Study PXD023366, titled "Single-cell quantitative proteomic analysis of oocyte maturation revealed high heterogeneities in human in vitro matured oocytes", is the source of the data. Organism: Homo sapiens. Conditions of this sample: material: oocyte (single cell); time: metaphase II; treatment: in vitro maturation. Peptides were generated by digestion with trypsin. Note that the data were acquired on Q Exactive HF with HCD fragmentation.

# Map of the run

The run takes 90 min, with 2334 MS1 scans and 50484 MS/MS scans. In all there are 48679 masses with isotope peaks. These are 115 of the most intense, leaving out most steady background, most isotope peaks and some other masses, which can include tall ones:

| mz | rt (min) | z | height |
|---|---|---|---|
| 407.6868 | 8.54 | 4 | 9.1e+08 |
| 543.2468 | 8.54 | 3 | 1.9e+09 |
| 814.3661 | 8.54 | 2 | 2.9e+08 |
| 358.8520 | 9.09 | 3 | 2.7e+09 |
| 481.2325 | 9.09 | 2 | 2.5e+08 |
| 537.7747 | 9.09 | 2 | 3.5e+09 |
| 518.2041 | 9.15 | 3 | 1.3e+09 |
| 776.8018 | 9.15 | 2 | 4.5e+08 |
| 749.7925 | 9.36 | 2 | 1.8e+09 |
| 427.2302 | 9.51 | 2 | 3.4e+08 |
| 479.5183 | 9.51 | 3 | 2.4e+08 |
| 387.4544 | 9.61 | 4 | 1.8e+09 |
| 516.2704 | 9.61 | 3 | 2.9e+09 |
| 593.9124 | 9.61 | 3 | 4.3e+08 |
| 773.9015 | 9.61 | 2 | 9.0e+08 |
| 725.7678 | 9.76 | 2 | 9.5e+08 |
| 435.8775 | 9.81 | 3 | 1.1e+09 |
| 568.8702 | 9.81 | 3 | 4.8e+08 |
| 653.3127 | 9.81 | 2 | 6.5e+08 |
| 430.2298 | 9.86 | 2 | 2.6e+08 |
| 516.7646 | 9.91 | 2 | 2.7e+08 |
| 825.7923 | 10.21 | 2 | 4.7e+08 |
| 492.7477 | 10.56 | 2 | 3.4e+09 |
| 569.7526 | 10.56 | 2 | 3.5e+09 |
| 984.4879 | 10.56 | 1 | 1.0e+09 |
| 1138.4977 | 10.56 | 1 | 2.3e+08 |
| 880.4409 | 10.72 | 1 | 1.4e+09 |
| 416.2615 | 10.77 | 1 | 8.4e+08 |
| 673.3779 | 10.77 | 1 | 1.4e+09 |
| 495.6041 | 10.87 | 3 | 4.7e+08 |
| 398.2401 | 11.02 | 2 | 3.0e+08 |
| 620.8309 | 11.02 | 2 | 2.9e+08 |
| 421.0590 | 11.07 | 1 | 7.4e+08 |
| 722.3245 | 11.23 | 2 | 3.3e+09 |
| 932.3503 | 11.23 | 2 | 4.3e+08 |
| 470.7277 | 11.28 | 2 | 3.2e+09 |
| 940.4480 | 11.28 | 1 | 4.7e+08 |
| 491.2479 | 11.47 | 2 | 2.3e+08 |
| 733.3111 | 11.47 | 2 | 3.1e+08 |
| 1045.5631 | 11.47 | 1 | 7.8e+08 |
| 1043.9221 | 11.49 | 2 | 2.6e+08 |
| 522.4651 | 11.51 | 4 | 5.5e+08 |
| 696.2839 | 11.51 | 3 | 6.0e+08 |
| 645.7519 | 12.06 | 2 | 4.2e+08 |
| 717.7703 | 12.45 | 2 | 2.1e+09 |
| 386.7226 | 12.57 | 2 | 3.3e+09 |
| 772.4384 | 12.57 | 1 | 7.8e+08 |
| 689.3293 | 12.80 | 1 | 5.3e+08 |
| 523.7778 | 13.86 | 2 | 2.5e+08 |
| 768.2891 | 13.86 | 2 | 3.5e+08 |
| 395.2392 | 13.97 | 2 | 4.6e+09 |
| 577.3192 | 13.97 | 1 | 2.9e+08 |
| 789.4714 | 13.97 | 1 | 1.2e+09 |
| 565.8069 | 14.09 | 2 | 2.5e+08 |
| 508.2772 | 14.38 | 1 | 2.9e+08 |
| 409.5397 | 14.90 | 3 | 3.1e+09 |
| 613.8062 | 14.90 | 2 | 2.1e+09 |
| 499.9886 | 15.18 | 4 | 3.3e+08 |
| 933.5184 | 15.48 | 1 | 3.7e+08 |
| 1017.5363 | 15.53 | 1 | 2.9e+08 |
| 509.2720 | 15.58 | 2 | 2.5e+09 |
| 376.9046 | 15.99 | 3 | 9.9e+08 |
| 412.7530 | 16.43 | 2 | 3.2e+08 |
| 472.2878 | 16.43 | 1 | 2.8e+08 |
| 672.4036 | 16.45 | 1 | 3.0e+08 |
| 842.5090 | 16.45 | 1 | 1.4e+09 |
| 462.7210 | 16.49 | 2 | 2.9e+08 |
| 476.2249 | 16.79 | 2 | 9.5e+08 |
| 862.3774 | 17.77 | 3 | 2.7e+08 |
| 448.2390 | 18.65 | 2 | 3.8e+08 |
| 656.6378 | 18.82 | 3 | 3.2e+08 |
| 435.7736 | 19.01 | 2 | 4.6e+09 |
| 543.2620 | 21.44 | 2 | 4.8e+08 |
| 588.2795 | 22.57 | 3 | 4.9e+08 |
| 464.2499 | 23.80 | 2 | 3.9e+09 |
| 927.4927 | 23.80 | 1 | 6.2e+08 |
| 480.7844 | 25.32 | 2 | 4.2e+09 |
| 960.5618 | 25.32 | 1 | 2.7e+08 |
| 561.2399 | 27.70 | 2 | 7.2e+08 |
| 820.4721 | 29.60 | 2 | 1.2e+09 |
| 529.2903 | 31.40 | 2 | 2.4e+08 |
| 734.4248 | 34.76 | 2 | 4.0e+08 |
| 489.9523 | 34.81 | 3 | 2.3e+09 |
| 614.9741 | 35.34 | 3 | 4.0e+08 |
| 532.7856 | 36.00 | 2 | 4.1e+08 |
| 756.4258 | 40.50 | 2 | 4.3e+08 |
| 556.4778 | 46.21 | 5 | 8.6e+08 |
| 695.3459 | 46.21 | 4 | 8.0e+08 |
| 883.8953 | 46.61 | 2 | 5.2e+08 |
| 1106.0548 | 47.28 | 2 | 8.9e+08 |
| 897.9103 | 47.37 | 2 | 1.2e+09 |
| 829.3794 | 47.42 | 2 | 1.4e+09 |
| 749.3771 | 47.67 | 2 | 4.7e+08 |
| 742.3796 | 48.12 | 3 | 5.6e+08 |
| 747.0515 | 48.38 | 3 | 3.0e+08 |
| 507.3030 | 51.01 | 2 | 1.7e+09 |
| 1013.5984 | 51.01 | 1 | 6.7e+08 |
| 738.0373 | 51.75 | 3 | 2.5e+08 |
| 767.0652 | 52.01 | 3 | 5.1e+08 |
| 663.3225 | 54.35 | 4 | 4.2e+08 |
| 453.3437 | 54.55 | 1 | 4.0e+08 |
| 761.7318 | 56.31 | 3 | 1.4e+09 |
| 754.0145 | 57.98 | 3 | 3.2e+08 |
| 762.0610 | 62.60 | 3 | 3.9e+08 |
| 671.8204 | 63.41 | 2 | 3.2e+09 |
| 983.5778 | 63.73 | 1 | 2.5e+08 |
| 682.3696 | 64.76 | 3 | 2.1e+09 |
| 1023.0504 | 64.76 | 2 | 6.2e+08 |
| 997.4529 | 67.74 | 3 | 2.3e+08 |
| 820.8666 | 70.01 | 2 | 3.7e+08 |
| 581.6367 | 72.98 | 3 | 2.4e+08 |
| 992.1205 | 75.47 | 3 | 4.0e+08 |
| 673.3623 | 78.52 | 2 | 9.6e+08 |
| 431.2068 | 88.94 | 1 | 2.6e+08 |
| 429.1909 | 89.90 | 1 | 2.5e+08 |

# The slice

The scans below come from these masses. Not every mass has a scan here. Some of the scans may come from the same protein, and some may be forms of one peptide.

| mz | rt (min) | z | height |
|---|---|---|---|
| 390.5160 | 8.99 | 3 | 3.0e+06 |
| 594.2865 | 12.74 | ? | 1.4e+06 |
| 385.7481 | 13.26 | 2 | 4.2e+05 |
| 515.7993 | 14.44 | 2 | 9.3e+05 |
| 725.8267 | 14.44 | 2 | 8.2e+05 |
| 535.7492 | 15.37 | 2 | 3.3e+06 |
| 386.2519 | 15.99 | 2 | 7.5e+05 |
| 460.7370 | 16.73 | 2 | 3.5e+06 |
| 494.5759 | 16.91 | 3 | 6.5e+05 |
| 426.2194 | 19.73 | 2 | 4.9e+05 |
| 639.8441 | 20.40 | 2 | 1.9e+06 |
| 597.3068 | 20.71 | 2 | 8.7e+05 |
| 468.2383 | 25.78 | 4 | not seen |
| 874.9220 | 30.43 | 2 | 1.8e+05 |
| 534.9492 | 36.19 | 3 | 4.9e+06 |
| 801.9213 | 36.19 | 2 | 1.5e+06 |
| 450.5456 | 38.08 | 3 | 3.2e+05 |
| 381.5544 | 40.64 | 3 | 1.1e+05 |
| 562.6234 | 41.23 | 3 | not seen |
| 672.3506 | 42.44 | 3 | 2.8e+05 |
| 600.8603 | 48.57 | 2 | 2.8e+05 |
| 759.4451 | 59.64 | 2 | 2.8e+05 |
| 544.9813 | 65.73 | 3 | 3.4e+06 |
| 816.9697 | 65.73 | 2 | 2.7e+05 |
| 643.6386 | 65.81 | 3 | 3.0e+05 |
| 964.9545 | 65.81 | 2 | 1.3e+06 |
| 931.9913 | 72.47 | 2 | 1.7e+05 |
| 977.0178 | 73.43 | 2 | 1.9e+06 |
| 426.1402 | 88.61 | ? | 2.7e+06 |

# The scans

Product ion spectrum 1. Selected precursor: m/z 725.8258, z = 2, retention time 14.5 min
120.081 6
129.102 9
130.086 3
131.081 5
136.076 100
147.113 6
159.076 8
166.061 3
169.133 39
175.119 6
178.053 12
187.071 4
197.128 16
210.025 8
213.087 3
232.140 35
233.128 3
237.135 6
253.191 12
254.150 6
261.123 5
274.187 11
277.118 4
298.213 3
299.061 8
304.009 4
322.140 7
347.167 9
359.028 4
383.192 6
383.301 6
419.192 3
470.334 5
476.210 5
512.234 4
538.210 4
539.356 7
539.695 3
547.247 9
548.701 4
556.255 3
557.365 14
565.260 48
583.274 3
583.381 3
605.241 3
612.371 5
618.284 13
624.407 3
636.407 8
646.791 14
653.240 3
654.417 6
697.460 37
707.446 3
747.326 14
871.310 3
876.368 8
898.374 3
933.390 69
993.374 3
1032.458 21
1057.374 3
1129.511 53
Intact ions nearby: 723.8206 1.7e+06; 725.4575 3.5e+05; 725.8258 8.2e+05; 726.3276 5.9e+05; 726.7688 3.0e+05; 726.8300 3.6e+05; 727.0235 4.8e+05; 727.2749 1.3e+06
Explained peaks: 175.119 = y1 +R, 232.140 = y2 +G, 347.167 = y3 +D, 476.210 = y4 +E, 547.247 = y5 +A, 618.284 = y6 +A, 747.326 = y7 +E, 876.368 = y8 +E, 933.390 = y9 +G, 1032.458 = y10 +V, 1129.511 = y11 +P, 565.260 = y11^2, 646.791 = y12^2 +Y, 159.076 = b2 +SA, 322.140 = b3 +Y, 419.192 = b4 +P, 556.255 = y11-H2O^2, 131.081 = a2, 169.133 = int. PV-CO, 187.071 = int. GE, 197.128 = int. PV, 233.128 = int. YP-CO, 254.150 = int. PVG, 261.123 = int. YP, 383.192 = int. PVGE, 512.234 = int. PVGEE, 583.274 = int. PVGEEA, 136.076 = Imm-Y
Candidates:
1) SAYPVGEEAAEDGR (prob. 99%)

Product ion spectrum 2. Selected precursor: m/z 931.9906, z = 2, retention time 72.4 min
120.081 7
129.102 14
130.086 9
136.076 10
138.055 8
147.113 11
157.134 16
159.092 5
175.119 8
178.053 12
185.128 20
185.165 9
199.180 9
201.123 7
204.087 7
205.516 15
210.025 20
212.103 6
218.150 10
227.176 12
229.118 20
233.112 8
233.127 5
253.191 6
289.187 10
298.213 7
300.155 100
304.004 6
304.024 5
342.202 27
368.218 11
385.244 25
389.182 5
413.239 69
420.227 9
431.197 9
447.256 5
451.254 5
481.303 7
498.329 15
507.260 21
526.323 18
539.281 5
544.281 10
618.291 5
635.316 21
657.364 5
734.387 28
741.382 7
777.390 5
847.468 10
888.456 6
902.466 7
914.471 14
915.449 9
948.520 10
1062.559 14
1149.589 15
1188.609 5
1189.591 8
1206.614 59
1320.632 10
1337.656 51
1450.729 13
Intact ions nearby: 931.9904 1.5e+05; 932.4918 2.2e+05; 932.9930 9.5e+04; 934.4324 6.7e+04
Explained peaks: 147.113 = y1 +K, 218.150 = y2 +A, 289.187 = y3 +A, 420.227 = y4 +M, 507.260 = y5 +S, 635.316 = y6 +Q, 734.387 = y7 +V, 847.468 = y8 +I, 948.520 = y9 +T, 1062.559 = y10 +N, 1149.589 = y11 +S, 1206.614 = y12 +G, 1337.656 = y13 +M, 1450.729 = y14 +L, 185.128 = b2 +AL, 300.155 = b3 +D, 413.239 = b4 +L, 526.323 = b5 +L, 657.364 = b6 +M, 129.102 = y1-H2O, 130.086 = y1-NH3, 201.123 = y2-NH3, 618.291 = y6-NH3, 1188.609 = y12-H2O, 1189.591 = y12-NH3, 1320.632 = y13-NH3, 157.134 = a2, 385.244 = a4, 498.329 = a5, 199.180 = int. LL-CO, 227.176 = int. LL, 229.118 = int. LD, 342.202 = int. LDL, 389.182 = int. LMGS
Candidates:
1) ALDLLMGSNTIVQSMAAK (prob. 99%)

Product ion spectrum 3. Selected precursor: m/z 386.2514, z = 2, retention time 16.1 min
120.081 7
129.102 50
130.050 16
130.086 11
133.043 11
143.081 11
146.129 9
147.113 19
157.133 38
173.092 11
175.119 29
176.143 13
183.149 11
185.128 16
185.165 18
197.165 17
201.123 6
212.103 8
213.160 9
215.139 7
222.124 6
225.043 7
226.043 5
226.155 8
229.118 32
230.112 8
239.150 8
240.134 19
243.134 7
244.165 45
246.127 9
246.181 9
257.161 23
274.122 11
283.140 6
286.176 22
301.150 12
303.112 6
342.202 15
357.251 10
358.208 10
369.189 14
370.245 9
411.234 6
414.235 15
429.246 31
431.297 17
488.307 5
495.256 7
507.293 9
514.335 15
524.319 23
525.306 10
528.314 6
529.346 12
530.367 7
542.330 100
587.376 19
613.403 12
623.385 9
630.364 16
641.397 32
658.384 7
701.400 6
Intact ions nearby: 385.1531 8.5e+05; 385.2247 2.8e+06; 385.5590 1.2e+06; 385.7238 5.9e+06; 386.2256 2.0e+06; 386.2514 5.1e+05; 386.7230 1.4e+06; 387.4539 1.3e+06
Explained peaks: 175.119 = y1 +R, 587.376 = y5, 185.128 = b2 +AL, 370.245 = b4 +GK, 157.133 = a2
Candidates:
1) ALGKARR (prob. 40%)
2) ALEVLVK (prob. 5%)
3) something else (prob. 55%)
The fragments do not clearly separate these candidates.
Likely co-fragmented peptide: AAC[+57.0215]LLPK, charge 2, m/z 386.72; its peaks: 143.081 = b2, 147.113 = y1, 244.165 = y2, 303.112 = b3, 357.251 = y3, 630.364 = y5, 701.400 = y6

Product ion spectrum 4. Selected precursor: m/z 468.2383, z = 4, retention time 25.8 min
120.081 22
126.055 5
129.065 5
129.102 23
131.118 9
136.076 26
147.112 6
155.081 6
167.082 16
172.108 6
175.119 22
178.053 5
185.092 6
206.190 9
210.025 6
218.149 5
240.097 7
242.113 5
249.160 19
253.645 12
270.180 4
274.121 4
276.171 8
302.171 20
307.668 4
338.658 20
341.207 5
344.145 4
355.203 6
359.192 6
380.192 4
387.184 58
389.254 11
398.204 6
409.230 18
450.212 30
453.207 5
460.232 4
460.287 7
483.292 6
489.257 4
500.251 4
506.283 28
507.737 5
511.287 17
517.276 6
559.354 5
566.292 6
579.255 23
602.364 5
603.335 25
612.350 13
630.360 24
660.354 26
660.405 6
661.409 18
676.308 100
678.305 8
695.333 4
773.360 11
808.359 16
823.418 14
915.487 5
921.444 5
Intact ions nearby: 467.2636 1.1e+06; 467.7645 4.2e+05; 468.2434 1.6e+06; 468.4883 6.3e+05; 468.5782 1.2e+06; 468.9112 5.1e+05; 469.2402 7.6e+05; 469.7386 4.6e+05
Explained peaks: 175.119 = y1 +R, 409.230 = y3 +PH, 506.283 = y4 +P, 253.645 = y4^2, 603.335 = y5 +P, 302.171 = y5^2, 489.257 = y4-NH3, 808.359 = b7-H2O, 921.444 = b8-H2O
Candidates:
1) EMLSHLDLEQAPPPHR (prob. 90%)
Likely co-fragmented peptide: FKIPGSPPESMGR, charge 3, m/z 468.24; its peaks: 276.171 = b2, 389.254 = b3, 450.212 = y4, 579.255 = y5, 630.360 = b6, 676.308 = y6, 773.360 = y7

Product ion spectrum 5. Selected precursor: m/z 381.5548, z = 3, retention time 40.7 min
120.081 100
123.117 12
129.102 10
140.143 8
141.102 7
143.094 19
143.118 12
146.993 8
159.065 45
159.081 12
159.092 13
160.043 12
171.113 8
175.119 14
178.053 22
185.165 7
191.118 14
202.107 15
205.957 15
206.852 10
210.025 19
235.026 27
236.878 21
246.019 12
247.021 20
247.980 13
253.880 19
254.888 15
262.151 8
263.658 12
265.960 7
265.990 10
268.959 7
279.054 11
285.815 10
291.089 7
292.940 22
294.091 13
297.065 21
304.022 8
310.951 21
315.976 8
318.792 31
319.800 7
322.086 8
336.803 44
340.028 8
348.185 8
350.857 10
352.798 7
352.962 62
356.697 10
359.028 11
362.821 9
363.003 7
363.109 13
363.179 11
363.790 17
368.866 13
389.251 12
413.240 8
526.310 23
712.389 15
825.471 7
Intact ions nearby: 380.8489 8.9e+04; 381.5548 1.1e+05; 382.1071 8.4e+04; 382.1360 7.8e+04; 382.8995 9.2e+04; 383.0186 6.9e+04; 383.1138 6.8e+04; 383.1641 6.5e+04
Explained peaks: 175.119 = y1 +R, 389.251 = y3 +LT, 526.310 = y4 +H, 263.658 = y4^2, 712.389 = y5 +W, 356.697 = y5^2, 825.471 = y6 +L, 413.240 = y6^2, 348.185 = y5-NH3^2, 191.118 = a2, 120.081 = Imm-F, 159.092 = Imm-W
Candidates:
1) FAVLWHLTR (prob. 99%)

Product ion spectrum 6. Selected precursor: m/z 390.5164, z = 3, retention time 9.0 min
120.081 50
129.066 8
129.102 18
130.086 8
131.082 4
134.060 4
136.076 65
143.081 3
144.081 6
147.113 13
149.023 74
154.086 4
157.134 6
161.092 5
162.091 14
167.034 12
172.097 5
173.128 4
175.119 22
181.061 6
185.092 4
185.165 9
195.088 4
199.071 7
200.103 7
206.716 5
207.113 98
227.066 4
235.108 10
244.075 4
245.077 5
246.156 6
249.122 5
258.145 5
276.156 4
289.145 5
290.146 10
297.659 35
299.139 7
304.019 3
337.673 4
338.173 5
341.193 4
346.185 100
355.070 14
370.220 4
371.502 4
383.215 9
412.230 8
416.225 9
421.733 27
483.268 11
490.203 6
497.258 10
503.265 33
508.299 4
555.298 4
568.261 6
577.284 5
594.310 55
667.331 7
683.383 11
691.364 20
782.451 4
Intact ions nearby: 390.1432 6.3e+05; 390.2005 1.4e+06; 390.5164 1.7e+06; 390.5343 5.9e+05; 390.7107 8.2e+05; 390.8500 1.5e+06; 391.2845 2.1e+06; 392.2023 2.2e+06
Explained peaks: 175.119 = y1 +R, 246.156 = y2 +A, 383.215 = y3 +H, 497.258 = y4 +N, 594.310 = y5 +P, 297.659 = y5^2, 691.364 = y6 +P, 346.185 = y6^2, 235.108 = b2 +SF, 577.284 = y5-NH3, 289.145 = y5-NH3^2, 337.673 = y6-NH3^2, 207.113 = a2, 227.066 = int. ED-H2O, 245.077 = int. ED, 120.081 = Imm-F
Candidates:
1) SFEDPPNHAR (prob. 99%)

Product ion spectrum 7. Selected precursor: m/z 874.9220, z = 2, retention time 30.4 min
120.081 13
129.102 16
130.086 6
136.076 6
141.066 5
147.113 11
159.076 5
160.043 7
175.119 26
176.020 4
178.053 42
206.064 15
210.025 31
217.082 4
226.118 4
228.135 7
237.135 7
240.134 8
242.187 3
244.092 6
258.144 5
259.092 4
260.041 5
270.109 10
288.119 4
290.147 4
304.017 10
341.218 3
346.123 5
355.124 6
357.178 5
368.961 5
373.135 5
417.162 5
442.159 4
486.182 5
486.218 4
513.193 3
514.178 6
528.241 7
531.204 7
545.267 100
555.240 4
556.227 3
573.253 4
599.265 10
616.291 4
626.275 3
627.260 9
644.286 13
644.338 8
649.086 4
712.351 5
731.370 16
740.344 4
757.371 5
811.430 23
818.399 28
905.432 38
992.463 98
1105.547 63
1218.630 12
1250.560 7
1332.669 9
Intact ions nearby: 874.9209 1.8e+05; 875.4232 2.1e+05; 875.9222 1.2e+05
Explained peaks: 175.119 = y1 +R, 290.147 = y2 +D, 545.267 = y5 +PSA, 644.338 = y6 +V, 731.370 = y7 +S, 818.399 = y8 +S, 905.432 = y9 +S, 992.463 = y10 +S, 1105.547 = y11 +L, 1218.630 = y12 +L, 1332.669 = y13 +N, 159.076 = b2 +AS, 288.119 = b3 +E, 417.162 = b4 +E, 531.204 = b5 +N, 644.286 = b6 +L, 757.371 = b7 +L, 528.241 = y5-NH3, 141.066 = b2-H2O, 270.109 = b3-H2O, 513.193 = b5-H2O, 514.178 = b5-NH3, 626.275 = b6-H2O, 627.260 = b6-NH3, 740.344 = b7-NH3, 616.291 = a6, 217.082 = int. SE, 228.135 = int. NL, 244.092 = int. EN, 259.092 = int. EE, 341.218 = int. NLL, 346.123 = int. SEE, 355.124 = int. EEN-H2O, 357.178 = int. ENL, 373.135 = int. EEN, 486.218 = int. EENL
Candidates:
1) ASEENLLSSSSVPSADR (prob. 99%)

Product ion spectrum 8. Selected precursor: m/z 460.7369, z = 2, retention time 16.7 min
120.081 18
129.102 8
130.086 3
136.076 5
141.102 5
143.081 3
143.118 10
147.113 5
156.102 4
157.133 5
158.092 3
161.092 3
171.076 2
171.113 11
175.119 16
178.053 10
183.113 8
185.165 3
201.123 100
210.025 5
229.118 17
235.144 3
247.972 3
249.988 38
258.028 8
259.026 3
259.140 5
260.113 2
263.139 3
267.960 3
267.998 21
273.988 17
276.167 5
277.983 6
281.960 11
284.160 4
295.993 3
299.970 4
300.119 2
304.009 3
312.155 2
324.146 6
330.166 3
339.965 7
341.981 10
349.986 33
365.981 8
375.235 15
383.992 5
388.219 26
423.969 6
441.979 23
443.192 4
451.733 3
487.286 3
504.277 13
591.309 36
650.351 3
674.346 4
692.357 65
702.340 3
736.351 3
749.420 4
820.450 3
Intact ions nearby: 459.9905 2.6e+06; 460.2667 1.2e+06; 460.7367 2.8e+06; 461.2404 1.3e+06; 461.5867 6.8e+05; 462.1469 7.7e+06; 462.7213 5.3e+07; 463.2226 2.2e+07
Explained peaks: 175.119 = y1 +R, 276.167 = y2 +T, 375.235 = y3 +V, 504.277 = y4 +E, 591.309 = y5 +S, 692.357 = y6 +T, 229.118 = b2 +DL, 330.166 = b3 +T, 158.092 = y1-NH3, 259.140 = y2-NH3, 674.346 = y6-H2O, 312.155 = b3-H2O, 201.123 = a2, 451.733 = prec-H2O^2
Candidates:
1) DLTSEVTR (prob. 99%)

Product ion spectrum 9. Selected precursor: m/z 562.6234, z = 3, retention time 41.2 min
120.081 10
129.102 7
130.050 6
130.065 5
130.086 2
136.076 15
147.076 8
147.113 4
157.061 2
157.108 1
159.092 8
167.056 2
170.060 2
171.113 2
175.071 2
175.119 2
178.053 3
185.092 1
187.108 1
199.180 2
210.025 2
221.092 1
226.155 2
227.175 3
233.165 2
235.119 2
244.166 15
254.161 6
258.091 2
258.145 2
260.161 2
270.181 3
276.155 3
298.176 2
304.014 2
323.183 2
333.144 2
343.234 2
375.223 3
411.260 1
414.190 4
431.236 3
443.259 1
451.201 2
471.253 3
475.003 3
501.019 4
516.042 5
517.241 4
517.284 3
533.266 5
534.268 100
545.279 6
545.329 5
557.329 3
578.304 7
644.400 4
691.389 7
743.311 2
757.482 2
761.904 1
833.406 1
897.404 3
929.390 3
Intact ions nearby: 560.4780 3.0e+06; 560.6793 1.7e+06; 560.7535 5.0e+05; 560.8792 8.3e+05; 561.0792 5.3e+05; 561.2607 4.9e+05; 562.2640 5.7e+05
Explained peaks: 147.113 = y1 +K, 276.155 = y2 +E, 375.223 = y3 +V, 545.329 = y5 +GI, 644.400 = y6 +V, 757.482 = y7 +I, 761.904 = y14^2, 221.092 = b2 +YG, 743.311 = b7, 929.390 = b8 +W, 129.102 = y1-H2O, 130.086 = y1-NH3, 258.145 = y2-H2O, 136.076 = Imm-Y, 159.092 = Imm-W
Candidates:
1) YGEGHQAWIVGIVEK (prob. 90%)

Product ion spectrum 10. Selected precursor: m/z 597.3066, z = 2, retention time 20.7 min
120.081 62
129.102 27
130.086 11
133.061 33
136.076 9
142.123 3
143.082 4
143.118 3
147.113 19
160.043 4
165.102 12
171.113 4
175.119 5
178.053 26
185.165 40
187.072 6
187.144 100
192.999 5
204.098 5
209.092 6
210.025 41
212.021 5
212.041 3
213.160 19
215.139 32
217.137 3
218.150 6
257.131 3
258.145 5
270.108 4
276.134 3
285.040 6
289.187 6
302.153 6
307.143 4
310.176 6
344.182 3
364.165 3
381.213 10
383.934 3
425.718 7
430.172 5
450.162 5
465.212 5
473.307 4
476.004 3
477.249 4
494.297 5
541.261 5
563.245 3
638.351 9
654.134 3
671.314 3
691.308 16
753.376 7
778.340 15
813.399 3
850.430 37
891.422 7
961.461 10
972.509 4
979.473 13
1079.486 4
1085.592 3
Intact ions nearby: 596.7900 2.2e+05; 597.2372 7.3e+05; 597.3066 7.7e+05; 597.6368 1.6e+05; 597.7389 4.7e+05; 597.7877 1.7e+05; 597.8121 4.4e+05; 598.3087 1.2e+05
Explained peaks: 147.113 = y1 +K, 310.176 = y2 +Y, 381.213 = y3 +A, 494.297 = y4 +I, 638.351 = y6 +GS, 753.376 = y7 +D, 850.430 = y8 +P, 425.718 = y8^2, 979.473 = y9 +E, 215.139 = b2 +TI, 344.182 = b3 +E, 813.399 = b8, 129.102 = y1-H2O, 130.086 = y1-NH3, 961.461 = y9-H2O, 187.144 = a2, 258.145 = int. GSI, 270.108 = int. PDG, 541.261 = int. PDGSIA, 136.076 = Imm-Y
Candidates:
1) TIEPDGSIAYK (prob. 99%)

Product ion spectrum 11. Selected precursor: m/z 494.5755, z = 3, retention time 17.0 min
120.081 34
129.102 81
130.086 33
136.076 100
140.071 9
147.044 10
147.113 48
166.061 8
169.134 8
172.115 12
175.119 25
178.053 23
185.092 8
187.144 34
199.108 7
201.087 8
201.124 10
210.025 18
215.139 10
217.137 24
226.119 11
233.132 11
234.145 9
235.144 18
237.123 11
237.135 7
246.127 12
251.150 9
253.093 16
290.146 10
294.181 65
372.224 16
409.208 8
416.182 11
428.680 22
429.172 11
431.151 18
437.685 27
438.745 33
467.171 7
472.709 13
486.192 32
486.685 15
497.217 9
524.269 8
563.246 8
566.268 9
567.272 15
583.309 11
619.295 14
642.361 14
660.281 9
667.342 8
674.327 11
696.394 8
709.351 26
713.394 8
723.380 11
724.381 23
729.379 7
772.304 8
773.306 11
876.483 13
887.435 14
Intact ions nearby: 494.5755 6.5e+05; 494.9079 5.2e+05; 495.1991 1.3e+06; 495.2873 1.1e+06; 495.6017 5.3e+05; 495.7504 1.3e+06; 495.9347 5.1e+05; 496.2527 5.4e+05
Explained peaks: 147.113 = y1 +K, 294.181 = y2 +F, 409.208 = y3 +D, 709.351 = y6 +GDK, 619.295 = y10^2, 497.217 = b4, 660.281 = b5 +Y, 129.102 = y1-H2O, 130.086 = y1-NH3, 217.137 = a2, 120.081 = Imm-F, 136.076 = Imm-Y
Candidates:
1) MLHDYIGDKDFK (prob. 99%)

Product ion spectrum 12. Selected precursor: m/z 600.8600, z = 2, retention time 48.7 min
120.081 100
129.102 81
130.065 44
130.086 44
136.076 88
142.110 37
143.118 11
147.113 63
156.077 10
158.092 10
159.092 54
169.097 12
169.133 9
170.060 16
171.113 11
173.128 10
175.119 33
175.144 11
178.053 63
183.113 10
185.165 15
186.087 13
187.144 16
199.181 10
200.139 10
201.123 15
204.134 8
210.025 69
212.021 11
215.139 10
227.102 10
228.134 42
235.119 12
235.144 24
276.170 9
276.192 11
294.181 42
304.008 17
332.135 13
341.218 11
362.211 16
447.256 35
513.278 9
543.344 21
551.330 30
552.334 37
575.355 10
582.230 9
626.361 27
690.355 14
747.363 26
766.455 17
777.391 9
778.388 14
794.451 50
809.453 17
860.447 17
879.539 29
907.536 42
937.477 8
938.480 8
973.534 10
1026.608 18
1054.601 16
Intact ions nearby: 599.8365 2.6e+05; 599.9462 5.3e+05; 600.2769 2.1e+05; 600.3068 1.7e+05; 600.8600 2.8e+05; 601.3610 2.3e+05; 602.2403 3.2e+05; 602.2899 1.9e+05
Explained peaks: 147.113 = y1 +K, 294.181 = y2 +F, 575.355 = y5 +PAL, 543.344 = y10^2, 513.278 = b5, 626.361 = b6 +L, 362.211 = b7^2 +P, 794.451 = b8 +A, 907.536 = b9 +L, 1054.601 = b10 +F, 129.102 = y1-H2O, 130.086 = y1-NH3, 276.170 = y2-H2O, 766.455 = a8, 879.539 = a9, 1026.608 = a10, 120.081 = Imm-F
Candidates:
1) DRAGLLPALFK (prob. 99%)

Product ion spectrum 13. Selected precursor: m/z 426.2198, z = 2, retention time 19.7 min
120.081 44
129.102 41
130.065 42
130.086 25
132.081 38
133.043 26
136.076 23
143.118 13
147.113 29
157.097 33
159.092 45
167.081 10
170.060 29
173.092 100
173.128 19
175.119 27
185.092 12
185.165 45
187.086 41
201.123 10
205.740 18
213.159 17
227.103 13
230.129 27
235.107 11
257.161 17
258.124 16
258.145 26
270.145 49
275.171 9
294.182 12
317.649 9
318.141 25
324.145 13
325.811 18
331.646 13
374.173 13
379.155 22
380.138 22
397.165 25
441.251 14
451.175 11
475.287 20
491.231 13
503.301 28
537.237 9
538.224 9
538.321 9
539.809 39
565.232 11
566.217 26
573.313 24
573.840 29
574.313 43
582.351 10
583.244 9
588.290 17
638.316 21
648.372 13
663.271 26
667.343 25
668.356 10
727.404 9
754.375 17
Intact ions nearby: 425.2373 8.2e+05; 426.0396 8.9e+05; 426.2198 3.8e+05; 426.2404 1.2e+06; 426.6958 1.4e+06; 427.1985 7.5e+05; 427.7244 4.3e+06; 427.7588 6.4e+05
Explained peaks: 147.113 = y1 +K, 294.182 = y2 +F, 441.251 = y3 +F, 667.343 = y5 +PE, 754.375 = y6 +S, 185.092 = b2 +PS, 129.102 = y1-H2O, 130.086 = y1-NH3, 167.081 = b2-H2O, 157.097 = a2, 120.081 = Imm-F
Candidates:
1) PSPEFFK (prob. 75%)
2) something else (prob. 25%)

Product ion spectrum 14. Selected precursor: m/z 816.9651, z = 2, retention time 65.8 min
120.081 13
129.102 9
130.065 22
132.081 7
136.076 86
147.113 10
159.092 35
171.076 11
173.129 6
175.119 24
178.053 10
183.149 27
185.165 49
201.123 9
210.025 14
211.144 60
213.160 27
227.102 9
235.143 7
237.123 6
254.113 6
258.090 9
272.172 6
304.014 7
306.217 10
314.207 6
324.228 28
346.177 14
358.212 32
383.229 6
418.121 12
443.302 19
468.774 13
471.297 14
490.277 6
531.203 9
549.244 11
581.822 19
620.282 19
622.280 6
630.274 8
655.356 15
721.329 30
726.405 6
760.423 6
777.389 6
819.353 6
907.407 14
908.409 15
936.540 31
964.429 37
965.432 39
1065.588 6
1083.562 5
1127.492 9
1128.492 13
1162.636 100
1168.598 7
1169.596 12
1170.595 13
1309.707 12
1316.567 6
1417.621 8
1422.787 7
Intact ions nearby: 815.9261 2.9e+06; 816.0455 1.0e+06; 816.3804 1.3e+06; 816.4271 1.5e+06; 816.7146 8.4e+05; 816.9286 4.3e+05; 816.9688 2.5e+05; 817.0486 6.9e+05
Explained peaks: 175.119 = y1 +R, 272.172 = y2 +P, 490.277 = y4 +FA, 726.405 = y6 +HV, 936.540 = y8 +PL, 468.774 = y8^2, 1065.588 = y9 +E, 1162.636 = y10 +P, 581.822 = y10^2, 1309.707 = y11 +F, 655.356 = y11^2, 1422.787 = y12 +L, 760.423 = y13^2 +P, 211.144 = b2 +LP, 324.228 = b3 +L, 471.297 = b4 +F, 306.217 = b3-H2O, 183.149 = a2, 443.302 = a4, 358.212 = int. PLF, 120.081 = Imm-F
Candidates:
1) LPLFPEPLHVFAPR (prob. 99%)

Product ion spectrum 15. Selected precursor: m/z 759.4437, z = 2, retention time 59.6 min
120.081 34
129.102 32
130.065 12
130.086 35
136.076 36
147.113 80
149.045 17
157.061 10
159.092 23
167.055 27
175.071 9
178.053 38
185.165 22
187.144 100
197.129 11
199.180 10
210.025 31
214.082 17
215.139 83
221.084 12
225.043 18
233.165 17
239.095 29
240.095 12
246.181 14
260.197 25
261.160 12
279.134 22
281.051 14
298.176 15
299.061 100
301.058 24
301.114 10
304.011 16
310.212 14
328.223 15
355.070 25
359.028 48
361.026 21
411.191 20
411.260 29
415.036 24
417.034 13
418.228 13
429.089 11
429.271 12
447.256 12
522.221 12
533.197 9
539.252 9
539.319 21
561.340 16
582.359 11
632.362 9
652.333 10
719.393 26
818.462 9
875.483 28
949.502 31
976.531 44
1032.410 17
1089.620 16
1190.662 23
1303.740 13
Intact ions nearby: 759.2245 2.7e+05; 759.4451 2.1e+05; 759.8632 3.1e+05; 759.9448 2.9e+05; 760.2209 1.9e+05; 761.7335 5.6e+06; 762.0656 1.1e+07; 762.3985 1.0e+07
Explained peaks: 147.113 = y1 +K, 246.181 = y2 +V, 418.228 = y4 +GD, 632.362 = y6 +TL, 719.393 = y7 +S, 818.462 = y8 +V, 875.483 = y9 +G, 976.531 = y10 +T, 1089.620 = y11 +L, 1190.662 = y12 +T, 1303.740 = y13 +L, 215.139 = b2 +TI, 328.223 = b3 +L, 429.271 = b4 +T, 129.102 = y1-H2O, 130.086 = y1-NH3, 197.129 = b2-H2O, 310.212 = b3-H2O, 411.260 = b4-H2O, 187.144 = a2
Candidates:
1) TILTLTGVSTLGDVK (prob. 99%)

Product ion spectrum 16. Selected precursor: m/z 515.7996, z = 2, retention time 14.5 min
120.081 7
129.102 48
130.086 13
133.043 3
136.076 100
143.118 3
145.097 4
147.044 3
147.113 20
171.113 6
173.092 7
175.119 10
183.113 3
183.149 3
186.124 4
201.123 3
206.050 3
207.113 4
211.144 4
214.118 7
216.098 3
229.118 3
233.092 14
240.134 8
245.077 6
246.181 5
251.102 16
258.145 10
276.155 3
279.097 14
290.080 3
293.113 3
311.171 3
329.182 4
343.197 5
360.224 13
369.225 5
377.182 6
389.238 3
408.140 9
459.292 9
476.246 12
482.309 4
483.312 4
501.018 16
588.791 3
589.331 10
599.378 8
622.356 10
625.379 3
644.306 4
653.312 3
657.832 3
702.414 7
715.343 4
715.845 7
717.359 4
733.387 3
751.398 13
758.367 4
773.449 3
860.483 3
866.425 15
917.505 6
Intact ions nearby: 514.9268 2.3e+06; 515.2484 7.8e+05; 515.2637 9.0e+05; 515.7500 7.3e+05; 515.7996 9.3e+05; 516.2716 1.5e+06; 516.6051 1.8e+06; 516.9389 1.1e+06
Explained peaks: 147.113 = y1 +K, 476.246 = y4 +SNQ, 589.331 = y5 +L, 702.414 = y6 +L, 773.449 = y7 +A, 860.483 = y8 +S, 917.505 = y9 +G, 171.113 = b2 +LG, 258.145 = b3 +S, 329.182 = b4 +A, 129.102 = y1-H2O, 130.086 = y1-NH3, 343.197 = y6-NH3^2, 240.134 = b3-H2O, 311.171 = b4-H2O, 143.118 = a2, 216.098 = int. GSA
Candidates:
1) LGSALLSNQK (prob. 99%)

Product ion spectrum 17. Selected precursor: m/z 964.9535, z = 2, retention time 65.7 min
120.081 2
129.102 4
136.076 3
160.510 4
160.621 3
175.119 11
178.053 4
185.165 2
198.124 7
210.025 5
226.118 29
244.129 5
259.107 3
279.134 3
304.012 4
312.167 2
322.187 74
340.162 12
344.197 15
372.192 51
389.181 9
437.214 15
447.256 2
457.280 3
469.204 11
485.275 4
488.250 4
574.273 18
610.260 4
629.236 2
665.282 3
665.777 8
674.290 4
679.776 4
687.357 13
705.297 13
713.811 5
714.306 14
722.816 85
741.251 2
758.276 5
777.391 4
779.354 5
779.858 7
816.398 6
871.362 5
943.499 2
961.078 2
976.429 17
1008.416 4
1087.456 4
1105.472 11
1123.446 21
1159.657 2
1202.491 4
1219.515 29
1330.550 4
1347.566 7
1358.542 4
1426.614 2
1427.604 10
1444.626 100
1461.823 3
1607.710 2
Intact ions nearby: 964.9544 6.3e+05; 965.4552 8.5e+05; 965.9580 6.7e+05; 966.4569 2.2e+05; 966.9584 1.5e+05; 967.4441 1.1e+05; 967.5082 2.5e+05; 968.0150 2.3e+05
Explained peaks: 175.119 = y1 +R, 322.187 = y2 +F, 437.214 = y3 +D, 574.273 = y4 +H, 687.357 = y5 +L, 816.398 = y6 +E, 976.429 = y7 +C[+57.0215], 1105.472 = y8 +E, 1219.515 = y9 +N, 610.260 = y9^2, 1347.566 = y10 +Q, 674.290 = y10^2, 1444.626 = y11 +P, 722.816 = y11^2, 779.354 = y12^2 +L, 259.107 = b2 +[-17.0265]-QF, 372.192 = b3 +L, 485.275 = b4 +L, 1607.710 = b13, 1087.456 = y8-H2O, 1202.491 = y9-NH3, 1330.550 = y10-NH3, 665.282 = y10-H2O^2, 665.777 = y10-NH3^2, 1426.614 = y11-H2O, 1427.604 = y11-NH3, 713.811 = y11-H2O^2, 714.306 = y11-NH3^2, 344.197 = a3, 457.280 = a4, 198.124 = int. PQ-CO, 226.118 = int. PQ, 340.162 = int. PQN, 469.204 = int. PQNE, 629.236 = int. PQNEC[+57.0215], 758.276 = int. PQNEC[+57.0215]E, 120.081 = Imm-F, 779.858 = y12^2 isotope
Candidates:
1) [-17.0265]-QFLLPQNEC[+57.0215]ELHDFR (prob. 99%)

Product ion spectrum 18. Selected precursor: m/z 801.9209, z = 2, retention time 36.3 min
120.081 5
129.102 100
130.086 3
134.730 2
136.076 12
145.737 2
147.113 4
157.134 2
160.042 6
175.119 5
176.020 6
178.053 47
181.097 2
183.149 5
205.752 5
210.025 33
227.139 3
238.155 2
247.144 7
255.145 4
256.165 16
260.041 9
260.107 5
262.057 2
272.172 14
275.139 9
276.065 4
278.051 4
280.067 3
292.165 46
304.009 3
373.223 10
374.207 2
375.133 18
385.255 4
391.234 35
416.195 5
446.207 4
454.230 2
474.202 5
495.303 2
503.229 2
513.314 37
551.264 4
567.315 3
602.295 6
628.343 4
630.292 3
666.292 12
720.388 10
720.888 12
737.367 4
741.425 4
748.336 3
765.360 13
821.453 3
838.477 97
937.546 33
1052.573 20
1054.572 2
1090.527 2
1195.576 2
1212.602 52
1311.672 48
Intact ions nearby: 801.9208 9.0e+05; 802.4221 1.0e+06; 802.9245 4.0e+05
Explained peaks: 175.119 = y1 +R, 272.172 = y2 +P, 385.255 = y3 +L, 513.314 = y4 +Q, 628.343 = y5 +D, 741.425 = y6 +L, 838.477 = y7 +P, 937.546 = y8 +V, 1052.573 = y9 +D, 1212.602 = y10 +C[+57.0215], 1311.672 = y11 +V, 720.388 = y12^2 +K, 292.165 = b2 +YK, 391.234 = b3 +V, 551.264 = b4 +C[+57.0215], 666.292 = b5 +D, 765.360 = b6 +V, 1090.527 = b9 +PLD, 255.145 = y2-NH3, 495.303 = y4-H2O, 821.453 = y7-NH3, 1195.576 = y10-NH3, 275.139 = b2-NH3, 373.223 = b3-H2O, 374.207 = b3-NH3, 748.336 = b6-NH3, 737.367 = a6, 260.107 = int. VC[+57.0215], 276.065 = int. C[+57.0215]D, 375.133 = int. VC[+57.0215]D, 454.230 = int. PLDQ, 474.202 = int. VC[+57.0215]DV, 503.229 = int. KVC[+57.0215]D, 567.315 = int. PLDQL, 136.076 = Imm-Y, 720.888 = y12^2 isotope
Candidates:
1) YKVC[+57.0215]DVPLDQLPR (prob. 99%)

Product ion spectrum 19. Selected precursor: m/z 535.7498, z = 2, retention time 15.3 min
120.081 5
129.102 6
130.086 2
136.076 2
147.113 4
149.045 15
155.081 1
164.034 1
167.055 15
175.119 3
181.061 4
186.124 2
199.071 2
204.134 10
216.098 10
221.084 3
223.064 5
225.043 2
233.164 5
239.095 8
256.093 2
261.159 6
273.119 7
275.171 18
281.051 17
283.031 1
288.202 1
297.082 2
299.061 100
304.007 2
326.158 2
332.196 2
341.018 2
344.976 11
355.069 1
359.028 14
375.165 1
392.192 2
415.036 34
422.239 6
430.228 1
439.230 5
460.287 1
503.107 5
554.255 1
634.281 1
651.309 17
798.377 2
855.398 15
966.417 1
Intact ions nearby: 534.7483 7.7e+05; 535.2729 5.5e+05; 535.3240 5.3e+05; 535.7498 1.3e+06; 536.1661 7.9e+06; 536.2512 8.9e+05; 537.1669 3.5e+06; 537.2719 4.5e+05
Explained peaks: 175.119 = y1 +R, 439.230 = y3 +TY, 554.255 = y4 +D, 651.309 = y5 +P, 326.158 = y5^2, 798.377 = y6 +F, 855.398 = y7 +G, 216.098 = b2 +SQ, 273.119 = b3 +G, 634.281 = y5-NH3, 199.071 = b2-NH3, 256.093 = b3-NH3, 120.081 = Imm-F, 136.076 = Imm-Y
Candidates:
1) SQGFPDTYR (prob. 99%)

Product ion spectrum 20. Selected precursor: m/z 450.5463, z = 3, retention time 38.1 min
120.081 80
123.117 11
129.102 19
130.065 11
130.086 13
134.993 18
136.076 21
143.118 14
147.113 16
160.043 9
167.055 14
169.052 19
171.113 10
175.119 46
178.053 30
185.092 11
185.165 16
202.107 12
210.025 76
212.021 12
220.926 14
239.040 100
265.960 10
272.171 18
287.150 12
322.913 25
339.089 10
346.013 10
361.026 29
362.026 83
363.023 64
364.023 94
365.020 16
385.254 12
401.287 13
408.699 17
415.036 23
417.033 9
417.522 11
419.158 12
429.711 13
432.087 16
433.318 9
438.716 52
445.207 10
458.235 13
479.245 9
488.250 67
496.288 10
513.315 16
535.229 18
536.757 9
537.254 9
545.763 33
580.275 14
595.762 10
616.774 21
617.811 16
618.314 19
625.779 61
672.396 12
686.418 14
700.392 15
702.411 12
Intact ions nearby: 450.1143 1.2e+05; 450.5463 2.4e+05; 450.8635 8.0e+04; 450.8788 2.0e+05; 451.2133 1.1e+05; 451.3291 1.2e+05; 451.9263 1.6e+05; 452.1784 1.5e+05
Against scan 18, the neutral mass is about 253.21 Da lighter. Recurring here: scan 18's y1, y2, y3 and y4.
Explained peaks: 175.119 = y1 +R, 272.171 = y2 +P, 385.254 = y3 +L, 513.315 = y4 +Q, 438.716 = y7^2 +PLD[+37.9469], 488.250 = y8^2 +V, 545.763 = y9^2 +D, 625.779 = y10^2 +C[+57.0215], 417.522 = y10^3, 496.288 = y4-NH3, 429.711 = y7-H2O^2, 479.245 = y8-H2O^2, 536.757 = y9-H2O^2, 537.254 = y9-NH3^2, 616.774 = y10-H2O^2
Candidates:
1) VC[+57.0215]DVPLDQLPR, carrying a calcium ion in place of two protons (+37.947 Da) at an undetermined site (prob. 90%)

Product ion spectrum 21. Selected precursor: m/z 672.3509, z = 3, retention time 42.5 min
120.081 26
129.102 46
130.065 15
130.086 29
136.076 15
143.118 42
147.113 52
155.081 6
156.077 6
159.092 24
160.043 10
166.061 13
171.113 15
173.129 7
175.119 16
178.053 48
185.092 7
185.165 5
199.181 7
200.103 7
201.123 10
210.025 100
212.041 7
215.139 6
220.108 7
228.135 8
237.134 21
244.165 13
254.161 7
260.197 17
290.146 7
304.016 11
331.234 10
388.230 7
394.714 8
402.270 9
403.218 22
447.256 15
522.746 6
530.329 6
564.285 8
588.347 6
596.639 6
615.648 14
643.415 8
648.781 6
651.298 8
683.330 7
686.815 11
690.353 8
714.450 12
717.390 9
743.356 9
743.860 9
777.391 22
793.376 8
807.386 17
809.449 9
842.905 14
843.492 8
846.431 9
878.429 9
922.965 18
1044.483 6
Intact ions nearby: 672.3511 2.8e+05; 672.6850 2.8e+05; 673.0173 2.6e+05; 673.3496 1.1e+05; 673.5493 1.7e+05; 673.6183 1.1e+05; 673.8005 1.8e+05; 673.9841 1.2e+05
Explained peaks: 147.113 = y1 +K, 260.197 = y2 +I, 331.234 = y3 +A, 402.270 = y4 +A, 530.329 = y5 +Q, 643.415 = y6 +I, 714.450 = y7 +A, 843.492 = y8 +E, 596.639 = y16^3, 922.965 = y17^2 +G, 615.648 = y17^3, 171.113 = b2 +AV, 228.135 = b3 +G, 1044.483 = b10, 522.746 = b10^2, 651.298 = b12^2 +QE, 686.815 = b13^2 +A, 743.356 = b14^2 +I, 807.386 = b15^2 +Q, 842.905 = b16^2 +A, 878.429 = b17^2 +A, 129.102 = y1-H2O, 130.086 = y1-NH3, 143.118 = a2, 120.081 = Imm-F, 743.860 = b14^2 isotope
Candidates:
1) AVGPHQFLGDQEAIQAAIK plus a sodium ion in place of a proton (+21.982 Da), site not determined (prob. 90%)

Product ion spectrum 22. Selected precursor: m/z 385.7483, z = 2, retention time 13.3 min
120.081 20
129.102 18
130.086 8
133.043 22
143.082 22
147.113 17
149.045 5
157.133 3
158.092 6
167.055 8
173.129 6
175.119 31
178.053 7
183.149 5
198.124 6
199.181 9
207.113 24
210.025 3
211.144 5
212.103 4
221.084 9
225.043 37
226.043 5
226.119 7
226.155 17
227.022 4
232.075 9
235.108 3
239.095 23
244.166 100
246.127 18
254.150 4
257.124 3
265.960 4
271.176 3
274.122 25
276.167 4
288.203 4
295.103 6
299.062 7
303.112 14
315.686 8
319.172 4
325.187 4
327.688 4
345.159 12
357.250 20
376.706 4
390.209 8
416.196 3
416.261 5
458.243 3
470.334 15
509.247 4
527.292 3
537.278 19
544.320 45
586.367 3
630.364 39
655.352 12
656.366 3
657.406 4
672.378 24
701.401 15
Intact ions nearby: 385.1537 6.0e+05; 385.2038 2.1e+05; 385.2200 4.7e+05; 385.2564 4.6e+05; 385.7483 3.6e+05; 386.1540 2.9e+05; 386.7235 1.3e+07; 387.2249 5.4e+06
Explained peaks: 175.119 = y1 +R, 288.203 = y2 +I, 544.320 = y5 +ANA, 657.406 = y6 +I, 158.092 = y1-NH3, 271.176 = y2-NH3, 527.292 = y5-NH3, 199.181 = a2
Candidates:
1) LIANAIR (prob. 50%)
2) LLQVAAR (prob. 5%)
3) something else (prob. 45%)
The fragments do not clearly separate these candidates.

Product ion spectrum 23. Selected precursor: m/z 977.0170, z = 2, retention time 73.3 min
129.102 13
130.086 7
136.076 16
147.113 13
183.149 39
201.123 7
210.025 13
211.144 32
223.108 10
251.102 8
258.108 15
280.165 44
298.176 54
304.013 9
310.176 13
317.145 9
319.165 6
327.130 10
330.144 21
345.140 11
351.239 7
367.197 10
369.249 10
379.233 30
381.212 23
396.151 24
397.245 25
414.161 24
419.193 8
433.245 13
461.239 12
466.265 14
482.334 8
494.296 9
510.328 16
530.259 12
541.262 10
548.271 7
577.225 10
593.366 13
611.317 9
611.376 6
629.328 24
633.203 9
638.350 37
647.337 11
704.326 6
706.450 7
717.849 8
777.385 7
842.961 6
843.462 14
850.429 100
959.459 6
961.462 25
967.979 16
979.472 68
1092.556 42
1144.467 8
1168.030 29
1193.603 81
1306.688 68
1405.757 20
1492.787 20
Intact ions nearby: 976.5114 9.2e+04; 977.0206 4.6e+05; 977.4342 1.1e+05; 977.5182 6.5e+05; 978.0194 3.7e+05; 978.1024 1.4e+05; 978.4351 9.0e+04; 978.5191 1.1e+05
Against scan 10, the neutral mass is about 759.42 Da heavier. The peaks in common include scan 10's y1, y2, y3, y4, y6, y8 and y9.
Explained peaks: 147.113 = y1 +K, 310.176 = y2 +Y, 381.212 = y3 +A, 494.296 = y4 +I, 638.350 = y6 +GS, 850.429 = y8 +PD, 979.472 = y9 +E, 1092.556 = y10 +I, 1193.603 = y11 +T, 1306.688 = y12 +L, 1405.757 = y13 +V, 1492.787 = y14 +S, 251.102 = b2 +YS, 461.239 = b4 +PL, 548.271 = b5 +S, 647.337 = b6 +V, 129.102 = y1-H2O, 130.086 = y1-NH3, 961.462 = y9-H2O, 842.961 = y16-H2O^2, 330.144 = b3-H2O, 530.259 = b5-H2O, 629.328 = b6-H2O, 843.462 = b8-H2O, 223.108 = a2, 433.245 = a4, 183.149 = int. PL-CO, 201.123 = int. LS, 211.144 = int. PL, 280.165 = int. SPL-H2O, 298.176 = int. SPL, 397.245 = int. PLSV, 510.328 = int. PLSVL, 541.262 = int. PDGSIA, 611.376 = int. PLSVLT, 136.076 = Imm-Y
Candidates:
1) YSPLSVLTIEPDGSIAYK (prob. 99%)

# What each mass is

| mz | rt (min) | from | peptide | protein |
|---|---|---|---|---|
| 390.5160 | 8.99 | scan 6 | SFEDPPNHAR | DNMT1 |
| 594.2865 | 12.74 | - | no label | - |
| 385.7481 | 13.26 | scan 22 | LIANAIR (only a guess) | - |
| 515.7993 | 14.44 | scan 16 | LGSALLSNQK | NLRP7 |
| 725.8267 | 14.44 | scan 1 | SAYPVGEEAAEDGR | GDF9 |
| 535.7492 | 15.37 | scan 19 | SQGFPDTYR | DNMT1 |
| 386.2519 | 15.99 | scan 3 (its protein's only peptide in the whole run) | ALGKARR (only a guess) | NPBWR2, if the peptide is right (rests on one peptide) |
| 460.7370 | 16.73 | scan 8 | DLTSEVTR | MYOCOS |
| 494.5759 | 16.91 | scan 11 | MLHDYIGDKDFK | NPEPPS (or a close relative) |
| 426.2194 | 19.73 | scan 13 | PSPEFFK (uncertain) | LHPP, if the peptide is right |
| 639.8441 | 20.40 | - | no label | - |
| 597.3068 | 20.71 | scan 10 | TIEPDGSIAYK | GDF9 |
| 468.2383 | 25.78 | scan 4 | EMLSHLDLEQAPPPHR | MYOCOS |
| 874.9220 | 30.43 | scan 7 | ASEENLLSSSSVPSADR | EIF4ENIF1 |
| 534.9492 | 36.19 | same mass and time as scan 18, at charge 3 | YKVC[+57.0215]DVPLDQLPR | BPGM |
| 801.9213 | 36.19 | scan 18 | YKVC[+57.0215]DVPLDQLPR | BPGM |
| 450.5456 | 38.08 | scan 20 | VC[+57.0215]DVPLDQLPR, carrying a calcium ion in place of two protons (+37.947 Da) at an undetermined site | BPGM |
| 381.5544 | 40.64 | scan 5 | FAVLWHLTR | DOP1A |
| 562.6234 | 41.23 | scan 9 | YGEGHQAWIVGIVEK | SEPHS2 |
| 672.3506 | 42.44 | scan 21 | AVGPHQFLGDQEAIQAAIK, carrying a sodium ion in place of a proton (+21.982 Da) at an undetermined site | BPGM |
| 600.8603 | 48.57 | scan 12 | DRAGLLPALFK | GDF9 |
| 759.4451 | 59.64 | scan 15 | TILTLTGVSTLGDVK | PGP |
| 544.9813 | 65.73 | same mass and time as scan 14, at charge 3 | LPLFPEPLHVFAPR | DNMT1 |
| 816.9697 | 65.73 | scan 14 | LPLFPEPLHVFAPR | DNMT1 |
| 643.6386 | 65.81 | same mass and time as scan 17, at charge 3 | [-17.0265]-QFLLPQNEC[+57.0215]ELHDFR | GDF9 |
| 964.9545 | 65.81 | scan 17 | [-17.0265]-QFLLPQNEC[+57.0215]ELHDFR | GDF9 |
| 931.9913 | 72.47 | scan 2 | ALDLLMGSNTIVQSMAAK | GCAT |
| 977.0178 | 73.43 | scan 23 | YSPLSVLTIEPDGSIAYK | GDF9 |
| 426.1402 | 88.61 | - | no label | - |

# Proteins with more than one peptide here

- Scans 1, 10, 12, 17 and 23: 5 peptides of Growth/differentiation factor 9 (GDF9, O60383). These scans cover residues 57-67, 298-311, 345-359 and 424-441 of its 454 residues.
- Scans 4 and 8: 2 peptides of Myocilin opposite strand protein (MYOCOS, A0A1B0GUC4). These scans cover residues 17-24 and 45-60 of its 80 residues.
- Scans 6, 14 and 19: 3 peptides of DNA (cytosine-5)-methyltransferase 1 (DNMT1, P26358). These scans cover residues 1095-1104, 1324-1337 and 1556-1564 of its 1616 residues.
- Scans 18, 20 and 21: 3 peptides of Bisphosphoglycerate mutase (BPGM, P07738). These scans cover residues 142-154 and 228-246 of its 259 residues.